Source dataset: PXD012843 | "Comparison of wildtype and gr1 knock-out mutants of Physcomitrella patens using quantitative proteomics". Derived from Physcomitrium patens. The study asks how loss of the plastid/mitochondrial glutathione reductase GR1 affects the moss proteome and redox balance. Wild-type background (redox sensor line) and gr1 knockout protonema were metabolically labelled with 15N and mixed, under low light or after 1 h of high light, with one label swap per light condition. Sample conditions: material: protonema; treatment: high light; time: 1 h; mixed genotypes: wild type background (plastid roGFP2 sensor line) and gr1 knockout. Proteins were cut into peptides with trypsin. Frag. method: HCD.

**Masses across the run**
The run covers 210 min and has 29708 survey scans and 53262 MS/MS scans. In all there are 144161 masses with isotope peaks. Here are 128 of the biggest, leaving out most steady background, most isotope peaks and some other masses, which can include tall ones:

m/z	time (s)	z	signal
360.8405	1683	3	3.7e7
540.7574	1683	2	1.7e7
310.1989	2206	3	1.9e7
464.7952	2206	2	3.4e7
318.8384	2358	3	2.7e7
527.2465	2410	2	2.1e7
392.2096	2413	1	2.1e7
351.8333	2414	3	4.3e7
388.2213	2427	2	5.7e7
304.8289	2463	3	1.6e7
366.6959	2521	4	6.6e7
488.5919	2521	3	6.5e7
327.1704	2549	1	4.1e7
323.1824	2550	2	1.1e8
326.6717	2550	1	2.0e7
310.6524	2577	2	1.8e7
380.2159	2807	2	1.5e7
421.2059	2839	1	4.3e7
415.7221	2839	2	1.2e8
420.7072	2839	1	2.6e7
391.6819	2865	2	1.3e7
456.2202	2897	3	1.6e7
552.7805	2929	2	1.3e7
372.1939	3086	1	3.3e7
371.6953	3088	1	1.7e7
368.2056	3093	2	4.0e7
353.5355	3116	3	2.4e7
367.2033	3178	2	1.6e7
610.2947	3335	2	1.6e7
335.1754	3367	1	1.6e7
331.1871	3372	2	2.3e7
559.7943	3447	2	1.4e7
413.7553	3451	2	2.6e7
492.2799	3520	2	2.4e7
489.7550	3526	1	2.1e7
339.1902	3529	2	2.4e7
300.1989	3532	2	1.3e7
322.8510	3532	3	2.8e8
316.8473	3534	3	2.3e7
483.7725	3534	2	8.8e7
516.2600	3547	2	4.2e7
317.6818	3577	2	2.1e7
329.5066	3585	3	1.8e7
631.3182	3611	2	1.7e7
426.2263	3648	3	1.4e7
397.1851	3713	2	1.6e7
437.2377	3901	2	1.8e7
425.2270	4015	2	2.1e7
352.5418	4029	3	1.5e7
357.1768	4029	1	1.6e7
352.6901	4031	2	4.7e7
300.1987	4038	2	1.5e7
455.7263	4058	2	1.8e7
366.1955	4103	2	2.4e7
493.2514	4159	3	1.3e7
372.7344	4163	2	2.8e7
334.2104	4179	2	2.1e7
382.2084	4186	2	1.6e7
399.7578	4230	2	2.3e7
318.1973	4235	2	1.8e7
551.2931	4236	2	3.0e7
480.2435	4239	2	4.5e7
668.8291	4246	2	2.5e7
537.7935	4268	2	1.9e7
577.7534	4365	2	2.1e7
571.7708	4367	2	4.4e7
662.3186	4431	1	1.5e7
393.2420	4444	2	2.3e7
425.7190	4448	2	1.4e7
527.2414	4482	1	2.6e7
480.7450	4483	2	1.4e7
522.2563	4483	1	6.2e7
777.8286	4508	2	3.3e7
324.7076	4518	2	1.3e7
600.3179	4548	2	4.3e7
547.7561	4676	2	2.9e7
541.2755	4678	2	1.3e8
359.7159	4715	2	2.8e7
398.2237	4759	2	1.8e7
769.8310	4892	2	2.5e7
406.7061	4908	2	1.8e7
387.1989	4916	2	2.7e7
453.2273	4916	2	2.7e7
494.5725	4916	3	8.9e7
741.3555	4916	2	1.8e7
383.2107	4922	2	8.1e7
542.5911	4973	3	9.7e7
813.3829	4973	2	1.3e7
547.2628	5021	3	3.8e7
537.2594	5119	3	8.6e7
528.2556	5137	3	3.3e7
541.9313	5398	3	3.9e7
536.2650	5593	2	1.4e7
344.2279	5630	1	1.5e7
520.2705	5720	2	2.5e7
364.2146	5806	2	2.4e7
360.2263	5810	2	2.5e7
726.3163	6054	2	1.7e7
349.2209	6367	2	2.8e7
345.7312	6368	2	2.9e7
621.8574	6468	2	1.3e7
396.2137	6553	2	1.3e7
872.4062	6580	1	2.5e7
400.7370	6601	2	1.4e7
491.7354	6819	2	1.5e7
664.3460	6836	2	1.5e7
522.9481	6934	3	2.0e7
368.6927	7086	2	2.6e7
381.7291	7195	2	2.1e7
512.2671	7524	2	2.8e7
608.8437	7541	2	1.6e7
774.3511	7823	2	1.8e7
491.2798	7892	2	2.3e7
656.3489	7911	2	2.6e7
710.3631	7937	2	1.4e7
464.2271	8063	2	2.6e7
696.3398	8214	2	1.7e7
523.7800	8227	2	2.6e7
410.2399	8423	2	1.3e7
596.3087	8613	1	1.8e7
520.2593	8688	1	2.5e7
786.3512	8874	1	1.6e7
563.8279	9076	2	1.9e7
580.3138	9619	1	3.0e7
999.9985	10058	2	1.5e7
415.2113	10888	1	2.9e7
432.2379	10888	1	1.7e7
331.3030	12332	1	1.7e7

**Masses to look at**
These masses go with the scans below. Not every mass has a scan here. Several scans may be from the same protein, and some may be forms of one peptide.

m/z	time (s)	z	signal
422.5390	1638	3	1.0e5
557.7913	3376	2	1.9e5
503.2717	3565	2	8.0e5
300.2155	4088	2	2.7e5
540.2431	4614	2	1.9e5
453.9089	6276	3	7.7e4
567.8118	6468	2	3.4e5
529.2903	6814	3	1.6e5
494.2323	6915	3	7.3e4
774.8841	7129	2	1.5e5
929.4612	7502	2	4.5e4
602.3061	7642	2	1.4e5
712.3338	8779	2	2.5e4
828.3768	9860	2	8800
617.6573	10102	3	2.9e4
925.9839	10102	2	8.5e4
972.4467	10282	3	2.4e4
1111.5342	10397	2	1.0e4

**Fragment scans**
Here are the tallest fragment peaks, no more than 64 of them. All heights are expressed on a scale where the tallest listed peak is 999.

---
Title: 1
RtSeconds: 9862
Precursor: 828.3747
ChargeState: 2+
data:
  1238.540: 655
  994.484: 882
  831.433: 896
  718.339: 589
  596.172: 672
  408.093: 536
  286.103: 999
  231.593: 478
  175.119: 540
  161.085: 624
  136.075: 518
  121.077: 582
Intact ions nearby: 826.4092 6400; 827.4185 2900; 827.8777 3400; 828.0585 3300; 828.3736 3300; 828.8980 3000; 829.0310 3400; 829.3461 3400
Top candidate: DTSLDEYLDEIGER isolated at M+1 0.90
Peak identities:
* 136.075 = imm Y
* 175.119 = y1
* 286.103 = b3-H2O
* 718.339 = y6
* 831.433 = y7
* 994.484 = y8
* 1238.540 = y10

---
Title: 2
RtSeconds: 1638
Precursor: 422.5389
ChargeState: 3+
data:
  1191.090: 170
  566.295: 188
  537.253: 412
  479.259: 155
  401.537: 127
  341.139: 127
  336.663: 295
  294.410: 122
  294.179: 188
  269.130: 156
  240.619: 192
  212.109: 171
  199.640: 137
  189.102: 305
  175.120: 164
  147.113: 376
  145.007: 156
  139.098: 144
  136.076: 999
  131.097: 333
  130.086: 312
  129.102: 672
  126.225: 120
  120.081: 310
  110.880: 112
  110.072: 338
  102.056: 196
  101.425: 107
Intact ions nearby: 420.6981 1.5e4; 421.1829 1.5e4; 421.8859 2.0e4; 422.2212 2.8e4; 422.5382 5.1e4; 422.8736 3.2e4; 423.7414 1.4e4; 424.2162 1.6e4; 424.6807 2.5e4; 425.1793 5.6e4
Top candidate: RHEGGYSGQFK 0.99
Peak identities:
* 102.056 = imm E
* 110.072 = imm H
* 120.081 = imm F
* 129.102 = y1-H2O
* 130.086 = y1-NH3
* 136.076 = imm Y
* 147.113 = y1
* 212.109 = b3++
* 240.619 = b4++
* 269.130 = b5++
* 294.179 = y2
* 479.259 = y4
* 537.253 = b5
* 566.295 = y5

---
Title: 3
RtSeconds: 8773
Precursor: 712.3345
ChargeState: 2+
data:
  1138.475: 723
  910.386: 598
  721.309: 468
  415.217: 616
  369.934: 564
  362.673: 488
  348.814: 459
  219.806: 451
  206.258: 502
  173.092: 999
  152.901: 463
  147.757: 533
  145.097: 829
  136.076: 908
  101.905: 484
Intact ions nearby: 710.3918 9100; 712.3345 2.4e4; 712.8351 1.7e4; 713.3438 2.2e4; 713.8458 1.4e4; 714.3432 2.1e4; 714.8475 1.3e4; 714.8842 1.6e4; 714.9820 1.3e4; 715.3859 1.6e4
Top candidate: TALEVYYDYMR 0.90
Peak identities:
* 136.076 = imm Y
* 145.097 = a2
* 173.092 = b2
* 415.217 = b4
* 910.386 = y6
* 1138.475 = y8

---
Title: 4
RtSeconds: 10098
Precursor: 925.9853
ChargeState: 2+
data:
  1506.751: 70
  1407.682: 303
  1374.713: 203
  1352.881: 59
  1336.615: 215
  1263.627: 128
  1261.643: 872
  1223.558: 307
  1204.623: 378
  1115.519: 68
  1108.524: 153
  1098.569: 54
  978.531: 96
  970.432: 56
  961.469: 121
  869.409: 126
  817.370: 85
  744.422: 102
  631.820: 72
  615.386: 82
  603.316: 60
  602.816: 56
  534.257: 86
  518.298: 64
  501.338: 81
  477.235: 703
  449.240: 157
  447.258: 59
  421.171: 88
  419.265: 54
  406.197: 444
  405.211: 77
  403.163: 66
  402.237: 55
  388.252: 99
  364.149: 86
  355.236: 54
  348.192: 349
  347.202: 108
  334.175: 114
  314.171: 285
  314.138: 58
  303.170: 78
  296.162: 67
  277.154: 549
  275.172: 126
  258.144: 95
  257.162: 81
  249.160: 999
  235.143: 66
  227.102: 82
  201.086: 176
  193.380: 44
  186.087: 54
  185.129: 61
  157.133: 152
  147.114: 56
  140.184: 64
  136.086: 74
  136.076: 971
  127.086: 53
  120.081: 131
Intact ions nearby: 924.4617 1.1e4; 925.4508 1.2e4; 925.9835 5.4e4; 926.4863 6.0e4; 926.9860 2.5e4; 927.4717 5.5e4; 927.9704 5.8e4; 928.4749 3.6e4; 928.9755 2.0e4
Top candidate: YIEAIGPESFENLIQK 0.99
Peak identities:
* 120.081 = imm F
* 136.076 = imm Y
* 147.114 = y1
* 157.133 = internal AI-CO
* 185.129 = internal AI
* 201.086 = internal EA
* 227.102 = internal PE
* 249.160 = a2
* 257.162 = y2-H2O
* 258.144 = y2-NH3
* 275.172 = y2
* 277.154 = b2
* 296.162 = internal IEA-H2O
* 314.171 = internal IEA
* 355.236 = internal LIQ
* 364.149 = internal ESF
* 388.252 = y3
* 406.197 = b3
* 449.240 = a4
* 477.235 = b4
* 501.338 = y4
* 602.816 = y10++
* 603.316 = y10++ M+1
* 615.386 = y5
* 744.422 = y6
* 978.531 = y8
* 1204.623 = y10
* 1261.643 = y11
* 1374.713 = y12

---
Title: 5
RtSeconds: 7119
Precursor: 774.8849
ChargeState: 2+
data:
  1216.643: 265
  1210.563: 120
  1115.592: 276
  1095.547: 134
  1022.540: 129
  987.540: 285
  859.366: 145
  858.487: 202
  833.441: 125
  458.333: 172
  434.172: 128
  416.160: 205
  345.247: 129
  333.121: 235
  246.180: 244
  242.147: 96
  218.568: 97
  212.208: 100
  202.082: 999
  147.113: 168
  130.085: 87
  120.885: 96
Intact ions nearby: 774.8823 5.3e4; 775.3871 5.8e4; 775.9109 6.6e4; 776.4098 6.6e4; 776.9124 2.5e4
Top candidate: SNMTQEEAEALVVK 0.99
Peak identities:
* 130.085 = y1-NH3
* 147.113 = y1
* 202.082 = b2
* 246.180 = y2
* 333.121 = b3
* 345.247 = y3
* 416.160 = b4-H2O
* 434.172 = b4
* 458.333 = y4
* 858.487 = y8
* 987.540 = y9
* 1115.592 = y10
* 1216.643 = y11

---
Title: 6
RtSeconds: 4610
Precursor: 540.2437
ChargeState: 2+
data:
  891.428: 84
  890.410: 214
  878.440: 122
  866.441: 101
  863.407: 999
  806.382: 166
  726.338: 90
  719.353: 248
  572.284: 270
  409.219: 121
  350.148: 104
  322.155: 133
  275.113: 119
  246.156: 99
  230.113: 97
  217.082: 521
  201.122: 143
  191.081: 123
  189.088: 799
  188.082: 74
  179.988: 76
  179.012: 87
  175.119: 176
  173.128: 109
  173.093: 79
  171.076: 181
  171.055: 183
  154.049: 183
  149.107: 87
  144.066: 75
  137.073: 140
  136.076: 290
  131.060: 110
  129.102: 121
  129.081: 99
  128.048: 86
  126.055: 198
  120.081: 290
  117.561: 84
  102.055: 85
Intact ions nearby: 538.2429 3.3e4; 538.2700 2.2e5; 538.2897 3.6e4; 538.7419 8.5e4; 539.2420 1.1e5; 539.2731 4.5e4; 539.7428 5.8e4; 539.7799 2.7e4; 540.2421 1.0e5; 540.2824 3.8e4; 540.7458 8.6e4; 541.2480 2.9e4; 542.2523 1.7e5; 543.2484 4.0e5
Top candidate: SEGSFYYAR 0.99
Peak identities:
* 102.055 = imm E
* 120.081 = imm F
* 136.076 = imm Y
* 175.119 = y1
* 189.088 = a2
* 217.082 = b2
* 246.156 = y2
* 409.219 = y3
* 572.284 = y4
* 719.353 = y5
* 806.382 = y6
* 863.407 = y7

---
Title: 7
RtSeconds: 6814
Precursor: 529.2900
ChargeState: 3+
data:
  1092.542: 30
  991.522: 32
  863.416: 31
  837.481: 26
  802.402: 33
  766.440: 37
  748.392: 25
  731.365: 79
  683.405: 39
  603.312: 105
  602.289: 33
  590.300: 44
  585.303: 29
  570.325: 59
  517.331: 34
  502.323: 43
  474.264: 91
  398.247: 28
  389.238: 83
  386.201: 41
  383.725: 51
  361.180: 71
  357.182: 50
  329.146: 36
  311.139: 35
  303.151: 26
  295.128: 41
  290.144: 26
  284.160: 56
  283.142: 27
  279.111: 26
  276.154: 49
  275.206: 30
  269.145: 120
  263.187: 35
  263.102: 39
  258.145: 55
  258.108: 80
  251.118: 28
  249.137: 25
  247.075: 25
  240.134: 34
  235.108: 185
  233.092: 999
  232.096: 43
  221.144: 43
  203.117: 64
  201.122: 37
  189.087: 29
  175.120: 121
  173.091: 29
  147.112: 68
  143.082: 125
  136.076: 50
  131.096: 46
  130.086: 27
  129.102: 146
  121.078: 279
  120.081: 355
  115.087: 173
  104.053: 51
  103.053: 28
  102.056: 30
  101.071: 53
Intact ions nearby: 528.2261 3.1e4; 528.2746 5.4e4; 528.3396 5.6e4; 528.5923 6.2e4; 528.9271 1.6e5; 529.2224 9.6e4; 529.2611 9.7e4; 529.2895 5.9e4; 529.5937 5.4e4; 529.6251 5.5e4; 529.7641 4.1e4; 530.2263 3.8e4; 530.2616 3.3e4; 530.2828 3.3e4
Top candidate: KINVDLTAQELADR 0.99
Peak identities:
* 101.071 = imm Q
* 102.056 = imm E
* 175.120 = y1
* 290.144 = y2
* 357.182 = y6-H2O++
* 361.180 = y3
* 383.725 = b7-H2O++
* 474.264 = y4
* 570.325 = b5
* 585.303 = y5-H2O
* 603.312 = y5
* 683.405 = b6
* 731.365 = y6
* 766.440 = b7-H2O
* 802.402 = y7
* 837.481 = b8-H2O

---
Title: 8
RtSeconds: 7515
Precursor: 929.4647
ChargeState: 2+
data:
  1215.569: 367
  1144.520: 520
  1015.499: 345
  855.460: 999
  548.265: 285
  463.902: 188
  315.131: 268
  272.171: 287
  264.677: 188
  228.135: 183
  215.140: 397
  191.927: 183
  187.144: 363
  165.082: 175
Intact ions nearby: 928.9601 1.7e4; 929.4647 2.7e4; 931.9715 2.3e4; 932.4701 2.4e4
Top candidate: TIAENLAEC[Carbamidomethyl]PPLSEGQK isolated at M+1 0.90
Peak identities:
* 187.144 = a2
* 215.140 = b2
* 228.135 = internal NL
* 315.131 = internal AEN
* 548.265 = y5
* 855.460 = y8
* 1015.499 = y9
* 1144.520 = y10
* 1215.569 = y11

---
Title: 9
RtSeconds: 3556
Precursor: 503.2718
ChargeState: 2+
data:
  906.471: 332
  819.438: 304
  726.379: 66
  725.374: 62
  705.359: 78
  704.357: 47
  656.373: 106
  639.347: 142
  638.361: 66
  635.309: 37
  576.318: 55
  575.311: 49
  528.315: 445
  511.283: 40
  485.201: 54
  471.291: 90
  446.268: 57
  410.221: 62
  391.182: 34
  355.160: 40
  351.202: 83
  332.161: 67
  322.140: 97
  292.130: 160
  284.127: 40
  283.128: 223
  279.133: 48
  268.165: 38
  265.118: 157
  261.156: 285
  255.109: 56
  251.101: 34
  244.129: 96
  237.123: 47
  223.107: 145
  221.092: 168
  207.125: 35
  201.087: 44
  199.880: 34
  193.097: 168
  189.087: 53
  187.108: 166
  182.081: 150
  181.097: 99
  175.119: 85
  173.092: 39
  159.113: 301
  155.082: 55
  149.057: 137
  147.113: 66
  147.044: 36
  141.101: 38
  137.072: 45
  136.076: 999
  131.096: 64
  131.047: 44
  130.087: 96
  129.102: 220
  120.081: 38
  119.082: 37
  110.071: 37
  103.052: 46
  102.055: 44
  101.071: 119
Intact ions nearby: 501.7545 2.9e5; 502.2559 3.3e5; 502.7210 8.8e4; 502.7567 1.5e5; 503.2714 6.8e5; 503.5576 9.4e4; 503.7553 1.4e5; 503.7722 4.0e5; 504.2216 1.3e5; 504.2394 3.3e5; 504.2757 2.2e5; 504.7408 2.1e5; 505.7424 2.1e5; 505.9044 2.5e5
Top candidate: VSYQGPINK 0.99
Peak identities:
* 101.071 = imm Q
* 129.102 = y1-H2O
* 130.087 = y1-NH3
* 136.076 = imm Y
* 147.113 = y1
* 155.082 = internal GP
* 159.113 = a2
* 187.108 = b2
* 223.107 = internal SY-CO
* 244.129 = y2-NH3
* 251.101 = internal SY
* 261.156 = y2
* 268.165 = internal GPI
* 292.130 = internal YQ
* 332.161 = b3-H2O
* 410.221 = y7++
* 471.291 = y4
* 511.283 = y5-NH3
* 528.315 = y5
* 639.347 = y6-NH3
* 656.373 = y6
* 819.438 = y7
* 906.471 = y8

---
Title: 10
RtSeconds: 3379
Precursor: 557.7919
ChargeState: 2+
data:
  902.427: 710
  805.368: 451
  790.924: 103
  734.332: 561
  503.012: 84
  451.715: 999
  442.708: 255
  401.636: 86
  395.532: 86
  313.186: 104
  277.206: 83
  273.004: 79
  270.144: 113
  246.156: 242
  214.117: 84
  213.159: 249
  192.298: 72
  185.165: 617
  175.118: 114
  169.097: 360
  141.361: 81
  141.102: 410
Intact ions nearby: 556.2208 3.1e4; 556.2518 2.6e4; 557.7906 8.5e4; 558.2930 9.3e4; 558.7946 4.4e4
Top candidate: VLPATEEEAR 0.99
Peak identities:
* 141.102 = internal PA-CO
* 169.097 = internal PA
* 175.118 = y1
* 185.165 = a2
* 213.159 = b2
* 246.156 = y2
* 270.144 = internal PAT
* 442.708 = y8-H2O++
* 451.715 = y8++
* 734.332 = y6
* 805.368 = y7
* 902.427 = y8

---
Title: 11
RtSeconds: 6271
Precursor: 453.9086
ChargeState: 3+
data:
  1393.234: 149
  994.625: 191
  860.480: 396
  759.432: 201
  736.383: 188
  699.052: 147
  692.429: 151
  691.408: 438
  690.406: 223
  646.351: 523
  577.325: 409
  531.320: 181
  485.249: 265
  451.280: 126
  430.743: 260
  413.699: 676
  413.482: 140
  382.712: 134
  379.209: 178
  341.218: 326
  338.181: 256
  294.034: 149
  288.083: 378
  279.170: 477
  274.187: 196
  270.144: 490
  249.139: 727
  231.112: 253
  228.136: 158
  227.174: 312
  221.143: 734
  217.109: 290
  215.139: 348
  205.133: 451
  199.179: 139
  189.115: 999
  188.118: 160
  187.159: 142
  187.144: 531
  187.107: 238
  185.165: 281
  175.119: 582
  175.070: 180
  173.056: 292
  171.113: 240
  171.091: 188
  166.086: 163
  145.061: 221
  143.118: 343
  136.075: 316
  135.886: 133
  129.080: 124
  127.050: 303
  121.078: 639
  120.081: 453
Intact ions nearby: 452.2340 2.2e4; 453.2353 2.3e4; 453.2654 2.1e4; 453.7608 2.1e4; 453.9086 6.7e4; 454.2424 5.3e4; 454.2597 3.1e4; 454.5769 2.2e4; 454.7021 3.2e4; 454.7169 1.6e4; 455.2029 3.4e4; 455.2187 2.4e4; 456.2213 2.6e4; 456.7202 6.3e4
Top candidate: DGDVITIDVEKR 0.99
Peak identities:
* 145.061 = a2
* 173.056 = b2
* 175.119 = y1
* 288.083 = b3
* 430.743 = y7++
* 531.320 = y4
* 646.351 = y5
* 759.432 = y6
* 860.480 = y7

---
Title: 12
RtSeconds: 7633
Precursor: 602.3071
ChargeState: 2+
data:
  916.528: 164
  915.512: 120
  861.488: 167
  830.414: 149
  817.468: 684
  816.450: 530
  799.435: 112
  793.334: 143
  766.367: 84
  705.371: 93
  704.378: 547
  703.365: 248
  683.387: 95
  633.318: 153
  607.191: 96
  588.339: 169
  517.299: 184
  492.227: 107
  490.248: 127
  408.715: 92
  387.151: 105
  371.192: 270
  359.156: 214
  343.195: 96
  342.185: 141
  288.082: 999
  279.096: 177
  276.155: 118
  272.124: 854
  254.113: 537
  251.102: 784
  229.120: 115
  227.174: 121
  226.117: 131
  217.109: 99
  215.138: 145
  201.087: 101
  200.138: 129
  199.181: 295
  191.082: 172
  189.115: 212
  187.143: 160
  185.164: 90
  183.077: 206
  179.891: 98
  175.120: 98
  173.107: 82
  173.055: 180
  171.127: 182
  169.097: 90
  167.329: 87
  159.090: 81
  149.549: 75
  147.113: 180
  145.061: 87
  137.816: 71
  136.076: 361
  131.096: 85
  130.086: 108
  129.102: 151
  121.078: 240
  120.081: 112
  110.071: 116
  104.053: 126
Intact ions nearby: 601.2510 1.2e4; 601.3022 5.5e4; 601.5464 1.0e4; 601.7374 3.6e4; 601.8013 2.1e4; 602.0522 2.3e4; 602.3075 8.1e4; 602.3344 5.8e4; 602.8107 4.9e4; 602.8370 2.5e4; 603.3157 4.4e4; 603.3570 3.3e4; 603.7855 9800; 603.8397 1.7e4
Against scan 11, this peptide measures about 156.10 Da lighter. Recurring here: scan 11's b2 and b3. Moved by the same mass: scan 11's y5 to 490.248 (y4 here), y7 to 704.378 (y6 here).
Top candidate: DGDVITIDVEK 0.99
Peak identities:
* 129.102 = y1-H2O
* 130.086 = y1-NH3
* 145.061 = a2
* 147.113 = y1
* 173.055 = b2
* 272.124 = internal GDV
* 276.155 = y2
* 288.082 = b3
* 359.156 = a4
* 387.151 = b4
* 490.248 = y4
* 704.378 = y6
* 817.468 = y7
* 916.528 = y8

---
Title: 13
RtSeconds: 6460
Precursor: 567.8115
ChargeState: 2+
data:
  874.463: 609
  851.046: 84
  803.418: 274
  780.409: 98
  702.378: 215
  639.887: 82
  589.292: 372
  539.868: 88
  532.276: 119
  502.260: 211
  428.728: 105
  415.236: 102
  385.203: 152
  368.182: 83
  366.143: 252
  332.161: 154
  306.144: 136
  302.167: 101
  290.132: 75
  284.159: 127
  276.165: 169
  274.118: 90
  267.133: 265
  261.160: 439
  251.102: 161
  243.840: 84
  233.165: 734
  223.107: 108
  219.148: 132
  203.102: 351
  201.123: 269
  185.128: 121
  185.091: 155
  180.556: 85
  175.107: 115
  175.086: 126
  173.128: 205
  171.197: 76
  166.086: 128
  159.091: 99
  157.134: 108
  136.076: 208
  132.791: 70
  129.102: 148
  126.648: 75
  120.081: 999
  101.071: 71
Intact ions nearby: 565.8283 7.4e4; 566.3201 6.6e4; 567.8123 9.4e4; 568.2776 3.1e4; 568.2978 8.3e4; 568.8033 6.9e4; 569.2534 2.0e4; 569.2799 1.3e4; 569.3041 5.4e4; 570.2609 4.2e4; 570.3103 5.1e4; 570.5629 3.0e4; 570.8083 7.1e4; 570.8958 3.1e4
Top candidate: FLATISPETR 0.99
Peak identities:
* 120.081 = imm F
* 157.134 = internal LA-CO
* 173.128 = internal IS-CO
* 185.091 = internal SP
* 185.128 = internal LA
* 201.123 = internal IS
* 233.165 = a2
* 261.160 = b2
* 276.165 = y2
* 284.159 = internal TIS-H2O
* 302.167 = internal TIS
* 415.236 = b4-H2O
* 428.728 = y8-H2O++
* 502.260 = y4
* 589.292 = y5
* 702.378 = y6
* 803.418 = y7
* 874.463 = y8

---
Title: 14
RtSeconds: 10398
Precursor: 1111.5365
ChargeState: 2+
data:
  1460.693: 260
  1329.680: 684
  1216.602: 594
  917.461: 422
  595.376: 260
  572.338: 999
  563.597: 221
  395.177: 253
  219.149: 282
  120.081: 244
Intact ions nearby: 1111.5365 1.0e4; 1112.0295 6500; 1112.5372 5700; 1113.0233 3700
Top candidate: VFEGEEAMLDAITEDPQSLK 0.60
Peak identities:
* 120.081 = imm F
* 219.149 = a2
* 572.338 = y5
* 917.461 = y8
* 1216.602 = y11
* 1329.680 = y12

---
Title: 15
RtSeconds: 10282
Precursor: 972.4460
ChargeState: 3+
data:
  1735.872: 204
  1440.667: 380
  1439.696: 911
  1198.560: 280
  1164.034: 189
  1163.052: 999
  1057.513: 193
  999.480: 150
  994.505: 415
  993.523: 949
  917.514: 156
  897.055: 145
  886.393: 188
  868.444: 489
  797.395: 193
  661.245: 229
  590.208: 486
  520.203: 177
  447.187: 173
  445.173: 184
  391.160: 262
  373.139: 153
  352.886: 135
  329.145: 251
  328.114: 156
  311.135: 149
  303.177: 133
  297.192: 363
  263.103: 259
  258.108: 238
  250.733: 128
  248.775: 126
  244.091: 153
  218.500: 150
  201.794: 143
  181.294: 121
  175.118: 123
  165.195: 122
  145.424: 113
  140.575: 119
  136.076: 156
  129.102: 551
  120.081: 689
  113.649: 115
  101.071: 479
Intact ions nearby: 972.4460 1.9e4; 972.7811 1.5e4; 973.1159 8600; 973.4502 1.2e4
Top candidate: FDQEAPDDFDPAKPYADPVAFFEQR 0.90
Peak identities:
* 101.071 = imm Q
* 120.081 = imm F
* 136.076 = imm Y
* 175.118 = y1
* 244.091 = internal DQ
* 258.108 = internal QE
* 263.103 = b2
* 297.192 = internal PAK
* 303.177 = y2
* 311.135 = internal QEA-H2O
* 328.114 = internal PDD
* 329.145 = internal QEA
* 391.160 = b3
* 447.187 = internal PYAD
* 520.203 = b4
* 590.208 = internal PDDFD
* 797.395 = y6
* 868.444 = y15++
* 993.523 = y8
* 999.480 = y17++
* 1163.052 = y20++
* 1198.560 = y21++
* 1439.696 = y12
* 1735.872 = y15

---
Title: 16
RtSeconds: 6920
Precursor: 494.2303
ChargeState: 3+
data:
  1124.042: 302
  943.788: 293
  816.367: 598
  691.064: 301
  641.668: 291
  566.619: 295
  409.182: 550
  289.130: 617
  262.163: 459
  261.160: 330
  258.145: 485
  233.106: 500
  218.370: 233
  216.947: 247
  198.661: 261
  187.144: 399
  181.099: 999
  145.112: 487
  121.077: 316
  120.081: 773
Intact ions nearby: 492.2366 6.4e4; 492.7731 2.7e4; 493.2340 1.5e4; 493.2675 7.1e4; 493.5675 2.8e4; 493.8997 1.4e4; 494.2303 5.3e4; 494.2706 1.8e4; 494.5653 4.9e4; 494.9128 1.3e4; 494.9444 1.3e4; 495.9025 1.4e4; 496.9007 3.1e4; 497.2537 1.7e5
Top candidate: not identified

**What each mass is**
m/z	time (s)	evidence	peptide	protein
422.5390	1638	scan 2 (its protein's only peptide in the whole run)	RHEGGYSGQFK	PFP-BETA (rests on one peptide)
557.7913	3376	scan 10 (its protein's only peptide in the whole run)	VLPATEEEAR	HotDog ACOT-type domain-containing protein (A0A2K1KLC9) (rests on one peptide)
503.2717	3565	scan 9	VSYQGPINK	DUF1579 domain-containing protein (A0A2K1IRS8)
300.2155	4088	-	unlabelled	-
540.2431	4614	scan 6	SEGSFYYAR	DUF1579 domain-containing protein (A0A2K1IRS8)
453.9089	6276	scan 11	DGDVITIDVEKR	dihydroxy-acid dehydratase (A0A2K1JV99)
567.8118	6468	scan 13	FLATISPETR	HVA22-like protein (A9U1L2)
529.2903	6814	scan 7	KINVDLTAQELADR	dihydroxy-acid dehydratase (A0A2K1JV99)
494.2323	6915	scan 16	unlabelled	-
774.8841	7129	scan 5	SNMTQEEAEALVVK	Proteasome subunit beta (A0A2K1J1D8)
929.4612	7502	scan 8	TIAENLAEC[Carbamidomethyl]PPLSEGQK isolated at M+1	dihydroxy-acid dehydratase (A0A2K1JV99)
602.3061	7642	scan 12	DGDVITIDVEK	dihydroxy-acid dehydratase (A0A2K1JV99)
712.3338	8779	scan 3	TALEVYYDYMR	Beta-amylase (A9SUV8)
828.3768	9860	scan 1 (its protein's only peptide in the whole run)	DTSLDEYLDEIGER isolated at M+1	Golgi to ER traffic protein 4 homolog (A9RVM5) (rests on one peptide)
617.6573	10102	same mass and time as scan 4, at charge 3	YIEAIGPESFENLIQK	HVA22-like protein (A9U1L2)
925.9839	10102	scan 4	YIEAIGPESFENLIQK	HVA22-like protein (A9U1L2)
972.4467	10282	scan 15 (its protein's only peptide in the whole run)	FDQEAPDDFDPAKPYADPVAFFEQR	Uncharacterized protein (A0A2K1K4P2) (rests on one peptide)
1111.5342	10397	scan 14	VFEGEEAMLDAITEDPQSLK (uncertain)	dihydroxy-acid dehydratase (A0A2K1JV99), if the peptide is right

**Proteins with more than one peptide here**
- Scans 4 and 13: 2 peptides of HVA22-like protein (LOC112290512, A9U1L2). These scans cover residues 119-128 and 134-149 of its 173 residues.
- Scans 6 and 9: 2 peptides of DUF1579 domain-containing protein (PHYPA_026103, A0A2K1IRS8). These scans cover residues 37-45 and 52-60 of its 109 residues.
- Scans 7, 8, 11 and 12: 4 peptides of dihydroxy-acid dehydratase (LOC112288744, A0A2K1JV99). These scans cover residues 432-448 and 583-608 of its 642 residues. Scan 14 may belong here too.